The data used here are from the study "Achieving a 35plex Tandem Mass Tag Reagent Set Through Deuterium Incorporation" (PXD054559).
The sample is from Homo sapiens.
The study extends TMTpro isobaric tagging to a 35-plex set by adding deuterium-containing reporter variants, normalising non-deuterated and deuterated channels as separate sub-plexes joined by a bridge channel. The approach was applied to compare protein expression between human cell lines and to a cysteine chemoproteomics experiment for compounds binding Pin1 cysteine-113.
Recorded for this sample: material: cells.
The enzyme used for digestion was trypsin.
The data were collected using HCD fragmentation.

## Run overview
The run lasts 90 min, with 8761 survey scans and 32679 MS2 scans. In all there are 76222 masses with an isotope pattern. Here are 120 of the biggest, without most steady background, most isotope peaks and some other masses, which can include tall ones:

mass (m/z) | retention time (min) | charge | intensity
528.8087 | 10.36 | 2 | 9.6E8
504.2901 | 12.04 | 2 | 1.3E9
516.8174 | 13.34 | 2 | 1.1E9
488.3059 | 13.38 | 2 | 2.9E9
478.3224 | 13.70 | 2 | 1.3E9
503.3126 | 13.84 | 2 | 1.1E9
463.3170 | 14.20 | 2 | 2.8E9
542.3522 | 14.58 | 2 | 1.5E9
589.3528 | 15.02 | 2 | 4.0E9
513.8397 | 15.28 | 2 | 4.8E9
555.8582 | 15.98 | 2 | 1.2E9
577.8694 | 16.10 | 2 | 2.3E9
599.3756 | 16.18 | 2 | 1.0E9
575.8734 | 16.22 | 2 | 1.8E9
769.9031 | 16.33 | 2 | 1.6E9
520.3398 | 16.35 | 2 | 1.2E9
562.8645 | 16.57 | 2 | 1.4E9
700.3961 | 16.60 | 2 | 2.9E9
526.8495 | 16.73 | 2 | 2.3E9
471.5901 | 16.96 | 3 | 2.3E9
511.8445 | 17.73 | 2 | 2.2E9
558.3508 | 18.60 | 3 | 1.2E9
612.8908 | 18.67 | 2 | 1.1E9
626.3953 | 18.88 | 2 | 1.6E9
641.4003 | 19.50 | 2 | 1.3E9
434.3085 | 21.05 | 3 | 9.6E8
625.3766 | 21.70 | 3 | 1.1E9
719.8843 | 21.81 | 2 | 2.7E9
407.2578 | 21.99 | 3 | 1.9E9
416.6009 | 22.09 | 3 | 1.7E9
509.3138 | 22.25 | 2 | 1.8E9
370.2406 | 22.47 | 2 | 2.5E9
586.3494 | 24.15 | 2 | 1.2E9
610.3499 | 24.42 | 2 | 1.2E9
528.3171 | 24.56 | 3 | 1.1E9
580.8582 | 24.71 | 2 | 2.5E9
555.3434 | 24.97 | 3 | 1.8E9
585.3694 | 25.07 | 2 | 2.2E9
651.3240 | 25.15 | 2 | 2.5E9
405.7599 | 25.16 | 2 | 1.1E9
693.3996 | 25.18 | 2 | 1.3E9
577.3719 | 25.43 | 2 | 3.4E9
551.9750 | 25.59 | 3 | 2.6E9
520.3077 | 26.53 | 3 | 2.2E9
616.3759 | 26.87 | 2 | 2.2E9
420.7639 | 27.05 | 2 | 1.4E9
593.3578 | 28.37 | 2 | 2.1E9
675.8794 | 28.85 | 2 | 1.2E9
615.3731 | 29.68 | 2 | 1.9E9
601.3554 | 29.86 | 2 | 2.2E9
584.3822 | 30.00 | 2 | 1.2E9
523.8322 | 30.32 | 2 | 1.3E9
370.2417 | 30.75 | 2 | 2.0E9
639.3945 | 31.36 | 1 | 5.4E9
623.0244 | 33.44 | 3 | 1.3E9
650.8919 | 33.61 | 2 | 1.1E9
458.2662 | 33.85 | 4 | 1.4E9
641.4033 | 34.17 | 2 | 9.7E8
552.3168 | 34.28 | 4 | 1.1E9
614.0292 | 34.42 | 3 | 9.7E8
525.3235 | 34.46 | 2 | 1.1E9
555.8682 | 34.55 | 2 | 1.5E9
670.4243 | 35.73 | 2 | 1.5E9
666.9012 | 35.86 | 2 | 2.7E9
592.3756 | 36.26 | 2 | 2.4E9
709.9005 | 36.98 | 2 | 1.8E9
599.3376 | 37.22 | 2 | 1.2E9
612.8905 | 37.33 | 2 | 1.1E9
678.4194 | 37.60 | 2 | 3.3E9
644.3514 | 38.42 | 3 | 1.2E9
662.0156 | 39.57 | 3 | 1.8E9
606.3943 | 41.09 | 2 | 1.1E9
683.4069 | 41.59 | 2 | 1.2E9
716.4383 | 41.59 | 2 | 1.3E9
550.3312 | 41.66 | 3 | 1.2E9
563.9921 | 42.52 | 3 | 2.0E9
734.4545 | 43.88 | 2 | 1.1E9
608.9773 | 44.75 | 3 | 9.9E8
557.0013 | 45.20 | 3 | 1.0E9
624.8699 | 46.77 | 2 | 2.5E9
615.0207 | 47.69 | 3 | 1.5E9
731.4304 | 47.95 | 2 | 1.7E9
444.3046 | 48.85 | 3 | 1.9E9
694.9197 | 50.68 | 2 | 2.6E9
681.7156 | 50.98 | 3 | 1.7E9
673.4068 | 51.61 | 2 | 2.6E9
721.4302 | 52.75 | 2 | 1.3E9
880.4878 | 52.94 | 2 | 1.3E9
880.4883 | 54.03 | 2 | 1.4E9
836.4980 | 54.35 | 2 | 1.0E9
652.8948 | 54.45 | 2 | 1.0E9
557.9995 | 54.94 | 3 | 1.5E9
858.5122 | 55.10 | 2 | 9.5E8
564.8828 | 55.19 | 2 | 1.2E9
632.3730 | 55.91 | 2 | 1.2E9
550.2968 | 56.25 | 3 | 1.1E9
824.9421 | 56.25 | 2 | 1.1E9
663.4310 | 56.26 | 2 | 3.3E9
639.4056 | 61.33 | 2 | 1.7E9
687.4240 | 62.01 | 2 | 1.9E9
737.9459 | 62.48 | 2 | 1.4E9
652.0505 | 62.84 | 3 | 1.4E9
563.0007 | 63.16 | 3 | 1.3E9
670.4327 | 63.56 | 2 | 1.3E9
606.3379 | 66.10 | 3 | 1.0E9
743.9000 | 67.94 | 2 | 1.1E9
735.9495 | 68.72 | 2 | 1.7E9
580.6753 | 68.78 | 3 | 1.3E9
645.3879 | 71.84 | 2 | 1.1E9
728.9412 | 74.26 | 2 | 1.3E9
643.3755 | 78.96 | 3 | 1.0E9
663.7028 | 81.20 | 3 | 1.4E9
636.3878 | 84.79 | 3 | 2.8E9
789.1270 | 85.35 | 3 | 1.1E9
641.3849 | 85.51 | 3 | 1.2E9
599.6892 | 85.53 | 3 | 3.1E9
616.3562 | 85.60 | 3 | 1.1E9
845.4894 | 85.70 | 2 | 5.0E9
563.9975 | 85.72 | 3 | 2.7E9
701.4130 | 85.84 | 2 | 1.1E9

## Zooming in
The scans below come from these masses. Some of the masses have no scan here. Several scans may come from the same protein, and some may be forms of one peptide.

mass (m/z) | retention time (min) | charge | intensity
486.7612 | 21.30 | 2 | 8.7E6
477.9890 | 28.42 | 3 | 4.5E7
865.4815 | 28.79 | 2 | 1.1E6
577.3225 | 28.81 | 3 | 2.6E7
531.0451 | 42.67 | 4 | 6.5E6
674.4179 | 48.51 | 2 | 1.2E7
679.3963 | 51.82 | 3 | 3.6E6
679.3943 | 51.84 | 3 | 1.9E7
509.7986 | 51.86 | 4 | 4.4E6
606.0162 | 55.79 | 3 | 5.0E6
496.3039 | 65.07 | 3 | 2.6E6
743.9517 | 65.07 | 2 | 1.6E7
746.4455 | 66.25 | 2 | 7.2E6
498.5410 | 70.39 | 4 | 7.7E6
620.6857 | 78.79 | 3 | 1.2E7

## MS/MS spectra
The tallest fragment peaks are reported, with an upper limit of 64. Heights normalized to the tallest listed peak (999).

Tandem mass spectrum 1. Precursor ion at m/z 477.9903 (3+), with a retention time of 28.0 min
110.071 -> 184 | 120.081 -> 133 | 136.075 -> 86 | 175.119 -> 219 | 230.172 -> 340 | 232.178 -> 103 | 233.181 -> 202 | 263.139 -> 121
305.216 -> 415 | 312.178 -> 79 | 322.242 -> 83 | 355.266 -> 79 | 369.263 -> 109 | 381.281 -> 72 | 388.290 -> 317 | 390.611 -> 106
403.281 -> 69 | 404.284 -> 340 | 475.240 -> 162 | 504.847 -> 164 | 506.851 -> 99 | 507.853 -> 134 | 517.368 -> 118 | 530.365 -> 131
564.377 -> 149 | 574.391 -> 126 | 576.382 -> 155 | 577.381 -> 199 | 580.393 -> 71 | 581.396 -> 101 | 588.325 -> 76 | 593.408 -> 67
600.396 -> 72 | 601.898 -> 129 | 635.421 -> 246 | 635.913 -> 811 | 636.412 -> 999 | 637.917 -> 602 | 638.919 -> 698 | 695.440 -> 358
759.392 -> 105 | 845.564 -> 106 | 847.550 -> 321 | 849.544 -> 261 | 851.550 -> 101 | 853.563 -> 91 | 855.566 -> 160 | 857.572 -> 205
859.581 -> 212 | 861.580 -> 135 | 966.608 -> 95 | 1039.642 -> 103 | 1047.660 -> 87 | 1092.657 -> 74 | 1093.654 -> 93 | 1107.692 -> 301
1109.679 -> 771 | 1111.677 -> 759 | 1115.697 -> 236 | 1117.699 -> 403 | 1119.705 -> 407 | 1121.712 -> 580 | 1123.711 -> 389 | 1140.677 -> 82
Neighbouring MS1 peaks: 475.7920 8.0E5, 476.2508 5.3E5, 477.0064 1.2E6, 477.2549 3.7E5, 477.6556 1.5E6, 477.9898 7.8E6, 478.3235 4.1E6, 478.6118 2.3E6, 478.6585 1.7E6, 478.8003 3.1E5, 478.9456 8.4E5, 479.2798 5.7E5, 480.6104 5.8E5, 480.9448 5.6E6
Fragment ions: none
Proposed peptide: none found

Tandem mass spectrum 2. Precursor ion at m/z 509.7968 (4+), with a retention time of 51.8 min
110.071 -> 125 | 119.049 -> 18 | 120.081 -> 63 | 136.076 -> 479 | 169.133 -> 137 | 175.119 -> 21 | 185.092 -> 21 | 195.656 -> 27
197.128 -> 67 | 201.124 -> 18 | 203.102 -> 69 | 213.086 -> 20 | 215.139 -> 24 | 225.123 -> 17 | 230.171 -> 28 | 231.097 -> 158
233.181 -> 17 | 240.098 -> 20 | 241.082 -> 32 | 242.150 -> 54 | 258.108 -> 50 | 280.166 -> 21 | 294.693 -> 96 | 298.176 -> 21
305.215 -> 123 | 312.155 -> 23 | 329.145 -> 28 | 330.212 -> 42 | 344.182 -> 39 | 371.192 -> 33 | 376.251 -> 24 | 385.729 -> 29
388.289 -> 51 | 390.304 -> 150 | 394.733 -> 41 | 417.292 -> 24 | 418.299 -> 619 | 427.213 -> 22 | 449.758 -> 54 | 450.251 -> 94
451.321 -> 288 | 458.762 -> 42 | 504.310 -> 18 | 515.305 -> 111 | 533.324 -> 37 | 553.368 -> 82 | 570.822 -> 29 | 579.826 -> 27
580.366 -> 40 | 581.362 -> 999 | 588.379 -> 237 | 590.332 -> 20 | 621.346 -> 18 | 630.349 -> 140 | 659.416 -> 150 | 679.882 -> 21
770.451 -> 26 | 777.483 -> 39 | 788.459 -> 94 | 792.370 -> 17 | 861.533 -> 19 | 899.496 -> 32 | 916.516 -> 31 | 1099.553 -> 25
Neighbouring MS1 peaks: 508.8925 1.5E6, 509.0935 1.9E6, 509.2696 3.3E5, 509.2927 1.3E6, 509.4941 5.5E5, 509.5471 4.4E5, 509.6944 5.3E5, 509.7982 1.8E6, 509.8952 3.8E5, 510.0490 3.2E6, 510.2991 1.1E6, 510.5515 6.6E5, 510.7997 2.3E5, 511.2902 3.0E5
Fragment ions: 451.321 (y1 +K[TMTpro]), 588.379 (y2 +H), 294.693 (y2(2+)), 659.416 (y3 +A), 330.212 (y3(2+)), 788.459 (y4 +E), 394.733 (y4(2+)), 916.516 (y5 +Q), 458.762 (y5(2+)), 515.305 (y6(2+) +I), 579.826 (y7(2+) +E), 630.349 (y8(2+) +T), 679.882 (y9(2+) +V), 418.299 (b1 +[TMTpro]-I), 581.362 (b2 +Y), 777.483 (b4 +PV), 770.451 (y4-H2O), 385.729 (y4-H2O(2+)), 899.496 (y5-NH3), 449.758 (y5-H2O(2+)), 450.251 (y5-NH3(2+)), 570.822 (y7-H2O(2+)), 621.346 (y8-H2O(2+)), 390.304 (a1), 553.368 (a2), 169.133 (int(PV-CO)), 197.128 (int(PV)), 201.124 (int(VT)), 203.102 (int(TE-CO)), 213.086 (int(TE-H2O)), 231.097 (int(TE)), 240.098 (int(QE-H2O)), 242.150 (int(IQ)), 258.108 (int(QE)), 280.166 (int(PVT-H2O)), 298.176 (int(PVT)), 329.145 (int(QEA)), 344.182 (int(TEI)), 371.192 (int(EIQ)), 110.071 (immonium H), 136.076 (immonium Y), 305.215 (whole tag)
Proposed peptide: [TMTpro]-IYPVTEIQEAHK[TMTpro] - 99%

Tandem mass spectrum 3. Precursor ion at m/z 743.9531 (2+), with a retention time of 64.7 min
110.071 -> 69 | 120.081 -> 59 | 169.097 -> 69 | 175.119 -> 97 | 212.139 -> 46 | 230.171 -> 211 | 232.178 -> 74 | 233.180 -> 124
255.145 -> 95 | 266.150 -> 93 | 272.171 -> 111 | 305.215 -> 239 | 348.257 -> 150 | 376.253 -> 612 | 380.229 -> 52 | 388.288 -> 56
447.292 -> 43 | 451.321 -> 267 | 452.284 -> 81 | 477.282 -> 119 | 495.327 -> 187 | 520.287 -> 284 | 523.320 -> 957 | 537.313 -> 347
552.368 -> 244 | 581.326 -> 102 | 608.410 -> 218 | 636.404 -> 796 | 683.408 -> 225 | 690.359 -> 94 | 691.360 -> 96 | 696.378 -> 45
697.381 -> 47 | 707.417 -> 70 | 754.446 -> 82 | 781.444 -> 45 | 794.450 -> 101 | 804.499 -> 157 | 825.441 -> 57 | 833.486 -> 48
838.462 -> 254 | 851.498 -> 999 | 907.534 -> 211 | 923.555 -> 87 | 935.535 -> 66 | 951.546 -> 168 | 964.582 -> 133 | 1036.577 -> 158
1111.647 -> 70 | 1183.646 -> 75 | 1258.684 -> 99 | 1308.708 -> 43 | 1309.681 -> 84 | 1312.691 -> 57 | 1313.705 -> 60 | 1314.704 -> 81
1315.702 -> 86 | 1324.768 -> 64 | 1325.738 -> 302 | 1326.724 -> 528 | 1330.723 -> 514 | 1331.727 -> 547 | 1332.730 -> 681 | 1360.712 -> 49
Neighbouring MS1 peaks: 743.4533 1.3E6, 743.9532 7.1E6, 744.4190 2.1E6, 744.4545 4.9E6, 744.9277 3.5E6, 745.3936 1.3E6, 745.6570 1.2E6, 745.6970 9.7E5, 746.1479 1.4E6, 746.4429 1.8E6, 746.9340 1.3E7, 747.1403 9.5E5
Fragment ions: 451.321 (y1 +K[TMTpro]), 552.368 (y2 +T), 683.408 (y3 +M), 754.446 (y4 +A), 851.498 (y5 +P), 964.582 (y6 +L), 1111.647 (y7 +F), 376.253 (b1 +[TMTpro]-A), 523.320 (b2 +F), 636.404 (b3 +L), 804.499 (b5 +PA), 935.535 (b6 +M), 1036.577 (b7 +T), 833.486 (y5-H2O), 348.257 (a1), 495.327 (a2), 608.410 (a3), 907.534 (a6), 169.097 (int(PA)), 120.081 (immonium F), 305.215 (whole tag)
Proposed peptide: [TMTpro]-AFLPAMTK[TMTpro] - 99%

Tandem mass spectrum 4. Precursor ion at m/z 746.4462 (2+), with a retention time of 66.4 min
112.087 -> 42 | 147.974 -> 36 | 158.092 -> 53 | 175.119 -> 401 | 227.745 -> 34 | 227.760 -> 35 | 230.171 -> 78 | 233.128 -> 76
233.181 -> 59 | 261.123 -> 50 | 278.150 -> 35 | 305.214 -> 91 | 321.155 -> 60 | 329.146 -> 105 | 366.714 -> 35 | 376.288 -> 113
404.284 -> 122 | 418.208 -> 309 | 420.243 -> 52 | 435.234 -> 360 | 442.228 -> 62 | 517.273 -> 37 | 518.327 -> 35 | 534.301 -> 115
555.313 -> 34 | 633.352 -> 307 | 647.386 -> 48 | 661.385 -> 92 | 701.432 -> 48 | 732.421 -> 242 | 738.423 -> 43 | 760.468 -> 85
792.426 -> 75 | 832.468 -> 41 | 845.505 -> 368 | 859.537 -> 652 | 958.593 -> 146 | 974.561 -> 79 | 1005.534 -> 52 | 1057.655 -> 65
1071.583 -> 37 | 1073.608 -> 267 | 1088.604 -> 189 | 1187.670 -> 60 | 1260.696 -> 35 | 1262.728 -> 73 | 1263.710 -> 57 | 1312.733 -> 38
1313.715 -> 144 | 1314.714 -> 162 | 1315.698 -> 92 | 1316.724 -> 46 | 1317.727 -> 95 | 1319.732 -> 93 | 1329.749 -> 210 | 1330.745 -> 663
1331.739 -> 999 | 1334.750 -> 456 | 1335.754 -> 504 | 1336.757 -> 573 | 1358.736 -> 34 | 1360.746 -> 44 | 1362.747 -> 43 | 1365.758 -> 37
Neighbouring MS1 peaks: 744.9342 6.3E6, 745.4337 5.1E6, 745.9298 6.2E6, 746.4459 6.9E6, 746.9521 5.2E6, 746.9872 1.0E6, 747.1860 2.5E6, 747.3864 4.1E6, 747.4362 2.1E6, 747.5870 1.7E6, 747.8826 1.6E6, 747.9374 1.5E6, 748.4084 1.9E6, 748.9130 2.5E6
Fragment ions: 175.119 (y1 +R), 435.234 (y3 +PY), 534.301 (y4 +V), 647.386 (y5 +I), 760.468 (y6 +L), 859.537 (y7 +V), 974.561 (y8 +D), 1088.604 (y9 +N), 404.284 (b1 +[TMTpro]-V), 518.327 (b2 +N), 633.352 (b3 +D), 732.421 (b4 +V), 845.505 (b5 +L), 958.593 (b6 +I), 1057.655 (b7 +V), 158.092 (y1-NH3), 321.155 (y2-NH3), 418.208 (y3-NH3), 517.273 (y4-NH3), 1071.583 (y9-NH3), 376.288 (a1), 329.146 (int(NDV)), 442.228 (int(NDVL)), 112.087 (immonium R-NH3), 305.214 (whole tag)
Proposed peptide: [TMTpro]-VNDVLIVPYR - 99%
Likely also present: [TMTpro]-DLQMVNISLR/2 at m/z 746.92, with 661.385 (b3), 701.432 (y6), 792.426 (b4), 832.468 (y7), 1005.534 (b6), 1073.608 (y9)

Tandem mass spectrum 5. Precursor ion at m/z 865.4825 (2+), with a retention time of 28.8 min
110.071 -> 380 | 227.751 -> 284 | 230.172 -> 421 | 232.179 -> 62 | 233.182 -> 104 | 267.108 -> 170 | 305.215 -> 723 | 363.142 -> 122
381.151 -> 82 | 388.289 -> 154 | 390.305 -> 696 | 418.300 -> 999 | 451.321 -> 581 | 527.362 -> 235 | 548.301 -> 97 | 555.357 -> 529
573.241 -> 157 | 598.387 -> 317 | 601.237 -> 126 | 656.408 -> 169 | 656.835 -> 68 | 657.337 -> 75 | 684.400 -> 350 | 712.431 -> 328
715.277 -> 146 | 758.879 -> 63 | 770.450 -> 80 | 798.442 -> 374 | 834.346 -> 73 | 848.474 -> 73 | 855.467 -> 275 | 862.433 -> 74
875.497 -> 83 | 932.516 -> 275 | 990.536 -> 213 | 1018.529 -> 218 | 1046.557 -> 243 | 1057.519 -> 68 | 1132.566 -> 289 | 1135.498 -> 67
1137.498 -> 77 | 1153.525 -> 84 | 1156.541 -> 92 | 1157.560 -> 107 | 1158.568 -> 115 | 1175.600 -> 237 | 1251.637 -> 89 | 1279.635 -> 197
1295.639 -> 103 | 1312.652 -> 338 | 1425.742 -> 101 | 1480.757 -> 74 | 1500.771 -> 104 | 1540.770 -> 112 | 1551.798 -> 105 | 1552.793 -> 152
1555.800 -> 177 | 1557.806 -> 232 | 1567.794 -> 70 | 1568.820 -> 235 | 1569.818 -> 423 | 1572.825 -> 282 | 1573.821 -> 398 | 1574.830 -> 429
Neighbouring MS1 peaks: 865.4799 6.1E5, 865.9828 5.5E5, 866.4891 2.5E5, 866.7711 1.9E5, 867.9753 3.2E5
Fragment ions: 451.321 (y1 +K[TMTpro]), 598.387 (y2 +F), 712.431 (y3 +N), 875.497 (y4 +Y), 932.516 (y5 +G), 1046.557 (y6 +N), 1175.600 (y7 +E), 1312.652 (y8 +H), 656.835 (y8(2+)), 418.300 (b1 +[TMTpro]-I), 555.357 (b2 +H), 684.400 (b3 +E), 798.442 (b4 +N), 855.467 (b5 +G), 1018.529 (b6 +Y), 1132.566 (b7 +N), 1279.635 (b8 +F), 1158.568 (y7-NH3), 1295.639 (y8-NH3), 390.305 (a1), 527.362 (a2), 656.408 (a3), 770.450 (a4), 990.536 (a6), 1251.637 (a8), 267.108 (int(HE)), 363.142 (int(HEN-H2O)), 381.151 (int(HEN)), 110.071 (immonium H), 305.215 (whole tag), 657.337 (y8(2+)+i)
Proposed peptide: [TMTpro]-IHENGYNFK[TMTpro] - 99%

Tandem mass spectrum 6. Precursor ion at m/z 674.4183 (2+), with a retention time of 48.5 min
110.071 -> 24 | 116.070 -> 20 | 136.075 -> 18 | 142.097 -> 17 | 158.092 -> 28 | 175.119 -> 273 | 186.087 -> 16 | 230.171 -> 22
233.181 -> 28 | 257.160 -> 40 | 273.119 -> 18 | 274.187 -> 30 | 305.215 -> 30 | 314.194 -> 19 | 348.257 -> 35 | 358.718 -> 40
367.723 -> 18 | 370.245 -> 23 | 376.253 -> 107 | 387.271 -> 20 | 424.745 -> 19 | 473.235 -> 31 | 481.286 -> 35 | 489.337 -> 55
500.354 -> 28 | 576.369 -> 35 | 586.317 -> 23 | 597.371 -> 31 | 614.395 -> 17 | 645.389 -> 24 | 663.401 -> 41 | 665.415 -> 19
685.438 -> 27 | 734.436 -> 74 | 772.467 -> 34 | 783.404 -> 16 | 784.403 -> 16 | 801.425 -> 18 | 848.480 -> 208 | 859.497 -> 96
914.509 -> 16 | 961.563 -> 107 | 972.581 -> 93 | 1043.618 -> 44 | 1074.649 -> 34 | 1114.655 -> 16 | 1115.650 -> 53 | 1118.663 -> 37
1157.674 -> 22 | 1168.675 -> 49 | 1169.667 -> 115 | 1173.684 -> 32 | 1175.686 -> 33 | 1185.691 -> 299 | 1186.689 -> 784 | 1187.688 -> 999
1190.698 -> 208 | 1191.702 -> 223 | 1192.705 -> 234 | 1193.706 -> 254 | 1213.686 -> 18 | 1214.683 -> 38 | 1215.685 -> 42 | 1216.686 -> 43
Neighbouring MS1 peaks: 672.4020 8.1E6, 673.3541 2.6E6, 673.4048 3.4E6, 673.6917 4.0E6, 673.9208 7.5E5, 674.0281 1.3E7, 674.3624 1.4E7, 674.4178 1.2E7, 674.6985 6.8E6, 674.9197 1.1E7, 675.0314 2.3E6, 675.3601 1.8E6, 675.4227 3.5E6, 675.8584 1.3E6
Fragment ions: 175.119 (y1 +R), 274.187 (y2 +V), 387.271 (y3 +L), 500.354 (y4 +L), 614.395 (y5 +N), 685.438 (y6 +A), 772.467 (y7 +S), 859.497 (y8 +S), 972.581 (y9 +I), 376.253 (b1 +[TMTpro]-A), 489.337 (b2 +I), 576.369 (b3 +S), 663.401 (b4 +S), 734.436 (b5 +A), 848.480 (b6 +N), 961.563 (b7 +L), 1074.649 (b8 +L), 158.092 (y1-NH3), 257.160 (y2-NH3), 370.245 (y3-NH3), 597.371 (y5-NH3), 645.389 (b4-H2O), 348.257 (a1), 665.415 (precursor-H2O(2+)), 273.119 (int(SAN)), 305.215 (whole tag)
Proposed peptide: [TMTpro]-AISSANLLVR - 99%

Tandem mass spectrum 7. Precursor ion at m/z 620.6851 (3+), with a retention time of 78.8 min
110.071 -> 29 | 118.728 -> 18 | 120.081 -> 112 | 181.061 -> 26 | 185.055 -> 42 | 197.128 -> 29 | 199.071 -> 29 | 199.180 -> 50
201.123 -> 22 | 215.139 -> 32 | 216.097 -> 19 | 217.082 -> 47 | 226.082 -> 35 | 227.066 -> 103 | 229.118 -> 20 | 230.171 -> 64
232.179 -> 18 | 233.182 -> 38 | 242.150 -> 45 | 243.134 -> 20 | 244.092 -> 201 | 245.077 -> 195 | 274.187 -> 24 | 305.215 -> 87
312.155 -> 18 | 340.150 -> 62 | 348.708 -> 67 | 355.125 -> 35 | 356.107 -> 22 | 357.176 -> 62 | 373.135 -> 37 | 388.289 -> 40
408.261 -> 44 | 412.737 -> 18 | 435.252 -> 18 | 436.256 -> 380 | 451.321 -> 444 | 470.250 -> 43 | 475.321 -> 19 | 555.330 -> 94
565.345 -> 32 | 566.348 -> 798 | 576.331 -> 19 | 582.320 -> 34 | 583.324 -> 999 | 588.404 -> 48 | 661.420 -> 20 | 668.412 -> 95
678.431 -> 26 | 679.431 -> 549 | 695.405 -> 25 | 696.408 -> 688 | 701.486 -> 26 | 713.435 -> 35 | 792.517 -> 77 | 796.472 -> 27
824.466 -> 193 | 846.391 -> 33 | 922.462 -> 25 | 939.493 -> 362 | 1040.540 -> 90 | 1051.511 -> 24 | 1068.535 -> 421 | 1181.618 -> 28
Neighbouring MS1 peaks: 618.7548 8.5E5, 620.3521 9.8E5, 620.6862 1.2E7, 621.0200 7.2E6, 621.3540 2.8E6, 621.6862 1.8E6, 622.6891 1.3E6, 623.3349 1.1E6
Fragment ions: 451.321 (y1 +K[TMTpro]), 566.348 (y2 +D), 679.431 (y3 +I), 792.517 (y4 +I), 436.256 (b1 +[TMTpro]-M), 583.324 (b2 +F), 696.408 (b3 +L), 824.466 (b4 +Q), 939.493 (b5 +D), 1068.535 (b6 +E), 1181.618 (b7 +I), 661.420 (y3-H2O), 922.462 (b5-NH3), 1051.511 (b6-NH3), 408.261 (a1), 555.330 (a2), 668.412 (a3), 796.472 (a4), 1040.540 (a6), 201.123 (int(ID-CO)), 215.139 (int(EI-CO)), 216.097 (int(QD-CO)), 217.082 (int(DE-CO)), 227.066 (int(DE-H2O)), 229.118 (int(ID)), 242.150 (int(LQ)), 243.134 (int(EI)), 244.092 (int(QD)), 245.077 (int(DE)), 355.125 (int(QDE-H2O)), 357.176 (int(LQD)), 373.135 (int(QDE)), 120.081 (immonium F), 305.215 (whole tag)
Proposed peptide: [TMTpro]-MFLQDEIIDK[TMTpro] - 99%

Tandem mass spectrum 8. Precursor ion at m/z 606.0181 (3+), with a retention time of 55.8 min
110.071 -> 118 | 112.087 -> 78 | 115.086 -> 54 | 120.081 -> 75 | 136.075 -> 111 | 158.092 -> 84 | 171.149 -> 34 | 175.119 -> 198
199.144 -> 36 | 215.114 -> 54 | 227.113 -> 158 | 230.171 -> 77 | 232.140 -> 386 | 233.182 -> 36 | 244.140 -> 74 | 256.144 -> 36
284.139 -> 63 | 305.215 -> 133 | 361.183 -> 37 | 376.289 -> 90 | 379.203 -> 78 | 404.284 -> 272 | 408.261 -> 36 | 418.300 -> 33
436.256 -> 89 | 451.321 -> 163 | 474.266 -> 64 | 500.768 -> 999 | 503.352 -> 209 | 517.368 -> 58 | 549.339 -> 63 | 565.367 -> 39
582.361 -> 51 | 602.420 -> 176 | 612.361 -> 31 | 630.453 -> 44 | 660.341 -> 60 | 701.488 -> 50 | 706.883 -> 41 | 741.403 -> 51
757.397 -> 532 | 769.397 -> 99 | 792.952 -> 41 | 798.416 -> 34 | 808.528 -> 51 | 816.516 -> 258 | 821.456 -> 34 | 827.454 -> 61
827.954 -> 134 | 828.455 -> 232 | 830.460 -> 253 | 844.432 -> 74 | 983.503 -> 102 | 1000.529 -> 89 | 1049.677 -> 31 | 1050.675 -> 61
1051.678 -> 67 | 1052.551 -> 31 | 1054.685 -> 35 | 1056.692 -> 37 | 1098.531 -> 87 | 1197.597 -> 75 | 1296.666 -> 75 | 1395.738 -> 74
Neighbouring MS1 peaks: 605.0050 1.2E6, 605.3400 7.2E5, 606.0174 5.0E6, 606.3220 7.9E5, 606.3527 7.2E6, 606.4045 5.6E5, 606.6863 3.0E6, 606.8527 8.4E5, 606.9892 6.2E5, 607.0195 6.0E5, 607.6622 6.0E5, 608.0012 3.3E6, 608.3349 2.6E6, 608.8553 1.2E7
Fragment ions: 175.119 (y1 +R), 232.140 (y2 +G), 361.183 (y3 +E), 474.266 (y4 +L), 660.341 (y5 +W), 757.397 (y6 +P), 379.203 (y6(2+)), 1000.529 (y8 +SR), 500.768 (y8(2+)), 706.883 (y12(2+)), 404.284 (b1 +[TMTpro]-V), 503.352 (b2 +V), 602.420 (b3 +V), 701.488 (b4 +V), 816.516 (b5 +D), 792.952 (b11(2+)), 821.456 (b12(2+) +G), 158.092 (y1-NH3), 215.114 (y2-NH3), 983.503 (y8-NH3), 1098.531 (y9-NH3), 1197.597 (y10-NH3), 1296.666 (y11-NH3), 1395.738 (y12-NH3), 376.289 (a1), 171.149 (int(VV-CO)), 199.144 (int(VV)), 244.140 (int(SR)), 256.144 (int(PW-CO)), 284.139 (int(PW)), 112.087 (immonium R-NH3), 305.215 (whole tag)
Proposed peptide: [TMTpro]-VVVVDSRPWLEGR - 99%

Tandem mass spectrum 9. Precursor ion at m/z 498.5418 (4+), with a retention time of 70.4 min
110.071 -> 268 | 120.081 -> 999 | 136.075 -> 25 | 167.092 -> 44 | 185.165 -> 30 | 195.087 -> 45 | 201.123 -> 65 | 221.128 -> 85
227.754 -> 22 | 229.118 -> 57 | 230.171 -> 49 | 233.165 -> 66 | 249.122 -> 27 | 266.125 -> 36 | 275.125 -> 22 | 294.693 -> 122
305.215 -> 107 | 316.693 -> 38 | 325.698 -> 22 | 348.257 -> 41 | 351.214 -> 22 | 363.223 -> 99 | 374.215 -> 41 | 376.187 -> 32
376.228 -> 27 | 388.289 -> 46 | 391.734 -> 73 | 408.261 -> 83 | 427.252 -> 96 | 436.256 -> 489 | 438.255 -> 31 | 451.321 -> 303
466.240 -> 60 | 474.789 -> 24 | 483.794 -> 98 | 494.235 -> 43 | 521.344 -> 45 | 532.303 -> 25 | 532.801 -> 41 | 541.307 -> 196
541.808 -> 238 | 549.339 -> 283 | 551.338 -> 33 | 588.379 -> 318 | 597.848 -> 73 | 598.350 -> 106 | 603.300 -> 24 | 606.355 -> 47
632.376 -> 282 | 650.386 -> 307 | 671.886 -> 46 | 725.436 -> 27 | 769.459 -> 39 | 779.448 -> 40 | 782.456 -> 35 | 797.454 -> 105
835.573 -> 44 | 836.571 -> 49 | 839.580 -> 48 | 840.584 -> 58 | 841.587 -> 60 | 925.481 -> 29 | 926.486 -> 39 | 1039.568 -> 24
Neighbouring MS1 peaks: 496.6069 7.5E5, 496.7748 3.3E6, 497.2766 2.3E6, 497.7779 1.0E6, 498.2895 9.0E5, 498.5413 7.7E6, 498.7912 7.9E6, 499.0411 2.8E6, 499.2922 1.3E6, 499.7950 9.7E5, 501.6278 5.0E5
Fragment ions: 451.321 (y1 +K[TMTpro]), 588.379 (y2 +H), 294.693 (y2(2+)), 725.436 (y3 +H), 363.223 (y3(2+)), 782.456 (y4 +G), 391.734 (y4(2+)), 427.252 (y5(2+) +A), 483.794 (y6(2+) +L), 541.307 (y7(2+) +D), 597.848 (y8(2+) +I), 436.256 (b1 +[TMTpro]-M), 549.339 (b2 +I), 650.386 (b3 +T), 797.454 (b4 +F), 532.303 (y7-H2O(2+)), 632.376 (b3-H2O), 779.448 (b4-H2O), 408.261 (a1), 521.344 (a2), 769.459 (a4), 167.092 (int(GH-CO)), 195.087 (int(GH)), 201.123 (int(ID-CO)), 221.128 (int(TF-CO)), 229.118 (int(ID)), 249.122 (int(TF)), 266.125 (int(AGH)), 275.125 (int(HH)), 376.187 (int(FID)), 110.071 (immonium H), 120.081 (immonium F), 305.215 (whole tag), 541.808 (y7(2+)+i), 598.350 (y8(2+)+i)
Proposed peptide: [TMTpro]-MITFIDLAGHHK[TMTpro] - 99%

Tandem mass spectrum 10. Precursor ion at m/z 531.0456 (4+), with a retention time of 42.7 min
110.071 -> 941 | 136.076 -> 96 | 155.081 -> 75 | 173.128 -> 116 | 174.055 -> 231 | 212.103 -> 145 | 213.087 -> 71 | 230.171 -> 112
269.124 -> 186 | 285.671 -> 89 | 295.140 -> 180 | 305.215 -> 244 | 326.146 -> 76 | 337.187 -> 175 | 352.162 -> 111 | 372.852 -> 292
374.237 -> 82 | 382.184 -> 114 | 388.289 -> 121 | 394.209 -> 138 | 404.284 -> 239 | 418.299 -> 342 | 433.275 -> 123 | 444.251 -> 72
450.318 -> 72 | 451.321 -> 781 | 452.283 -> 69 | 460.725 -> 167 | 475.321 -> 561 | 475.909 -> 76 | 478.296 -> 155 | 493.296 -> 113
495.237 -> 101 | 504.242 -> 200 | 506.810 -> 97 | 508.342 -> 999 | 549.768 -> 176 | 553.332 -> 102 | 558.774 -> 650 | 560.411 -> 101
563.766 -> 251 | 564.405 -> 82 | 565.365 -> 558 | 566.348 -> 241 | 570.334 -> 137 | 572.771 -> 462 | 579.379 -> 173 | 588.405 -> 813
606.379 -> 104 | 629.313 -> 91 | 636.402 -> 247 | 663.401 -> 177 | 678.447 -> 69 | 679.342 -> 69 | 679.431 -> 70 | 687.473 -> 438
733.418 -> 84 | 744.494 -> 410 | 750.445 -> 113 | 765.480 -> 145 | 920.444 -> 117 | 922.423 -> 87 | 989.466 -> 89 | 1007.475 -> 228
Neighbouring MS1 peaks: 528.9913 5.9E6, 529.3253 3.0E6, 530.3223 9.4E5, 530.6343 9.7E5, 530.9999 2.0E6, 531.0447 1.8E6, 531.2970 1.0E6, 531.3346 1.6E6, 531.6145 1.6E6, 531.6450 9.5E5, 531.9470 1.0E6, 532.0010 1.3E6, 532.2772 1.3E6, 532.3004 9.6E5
Fragment ions: 451.321 (y1 +K[TMTpro]), 508.342 (y2 +G), 565.365 (y3 +G), 678.447 (y4 +L), 765.480 (y5 +S), 452.283 (b1 +[TMTpro]-F), 553.332 (b2 +T), 920.444 (b5 +HDD), 460.725 (b5(2+)), 1007.475 (b6 +S), 504.242 (b6(2+)), 572.771 (b7(2+) +H), 382.184 (b7(3+)), 629.313 (b8(2+) +L), 374.237 (y5-H2O(2+)), 394.209 (b4-H2O(2+)), 989.466 (b6-H2O), 495.237 (b6-H2O(2+)), 563.766 (b7-H2O(2+)), 110.071 (immonium H), 305.215 (whole tag)
Proposed peptide: [TMTpro]-FTHDDSHLVSLGGK[TMTpro] - 99%

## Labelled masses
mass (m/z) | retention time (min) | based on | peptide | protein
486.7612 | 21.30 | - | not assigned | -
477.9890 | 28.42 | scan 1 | not assigned | -
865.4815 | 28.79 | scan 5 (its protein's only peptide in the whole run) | [TMTpro]-IHENGYNFK[TMTpro] | NEK6 (or a close relative) (rests on one peptide)
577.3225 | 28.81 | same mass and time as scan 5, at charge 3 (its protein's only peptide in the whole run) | [TMTpro]-IHENGYNFK[TMTpro] | NEK6 (or a close relative) (rests on one peptide)
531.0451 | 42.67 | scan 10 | [TMTpro]-FTHDDSHLVSLGGK[TMTpro] | EML3
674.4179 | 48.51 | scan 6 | [TMTpro]-AISSANLLVR | EML3
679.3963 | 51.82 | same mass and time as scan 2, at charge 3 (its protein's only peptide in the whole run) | [TMTpro]-IYPVTEIQEAHK[TMTpro] | TP53I3 (rests on one peptide)
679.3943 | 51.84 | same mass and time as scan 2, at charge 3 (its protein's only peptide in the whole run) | [TMTpro]-IYPVTEIQEAHK[TMTpro] | TP53I3 (rests on one peptide)
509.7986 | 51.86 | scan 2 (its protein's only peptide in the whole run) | [TMTpro]-IYPVTEIQEAHK[TMTpro] | TP53I3 (rests on one peptide)
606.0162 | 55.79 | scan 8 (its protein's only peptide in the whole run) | [TMTpro]-VVVVDSRPWLEGR | EIF2B4 (rests on one peptide)
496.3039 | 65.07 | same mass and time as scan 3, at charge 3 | [TMTpro]-AFLPAMTK[TMTpro] | HSD17B11
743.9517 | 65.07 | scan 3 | [TMTpro]-AFLPAMTK[TMTpro] | HSD17B11
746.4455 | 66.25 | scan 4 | [TMTpro]-VNDVLIVPYR | ZNF638
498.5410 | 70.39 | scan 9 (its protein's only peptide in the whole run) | [TMTpro]-MITFIDLAGHHK[TMTpro] | GTPBP2 (rests on one peptide)
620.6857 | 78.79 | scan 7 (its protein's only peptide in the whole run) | [TMTpro]-MFLQDEIIDK[TMTpro] | SNX3 (rests on one peptide)

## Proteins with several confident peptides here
- Scans 6 and 10: 2 peptides of Echinoderm microtubule-associated protein-like 3 (EML3, Q32P44). These scans cover residues 174-183 and 847-860 of its 896 residues.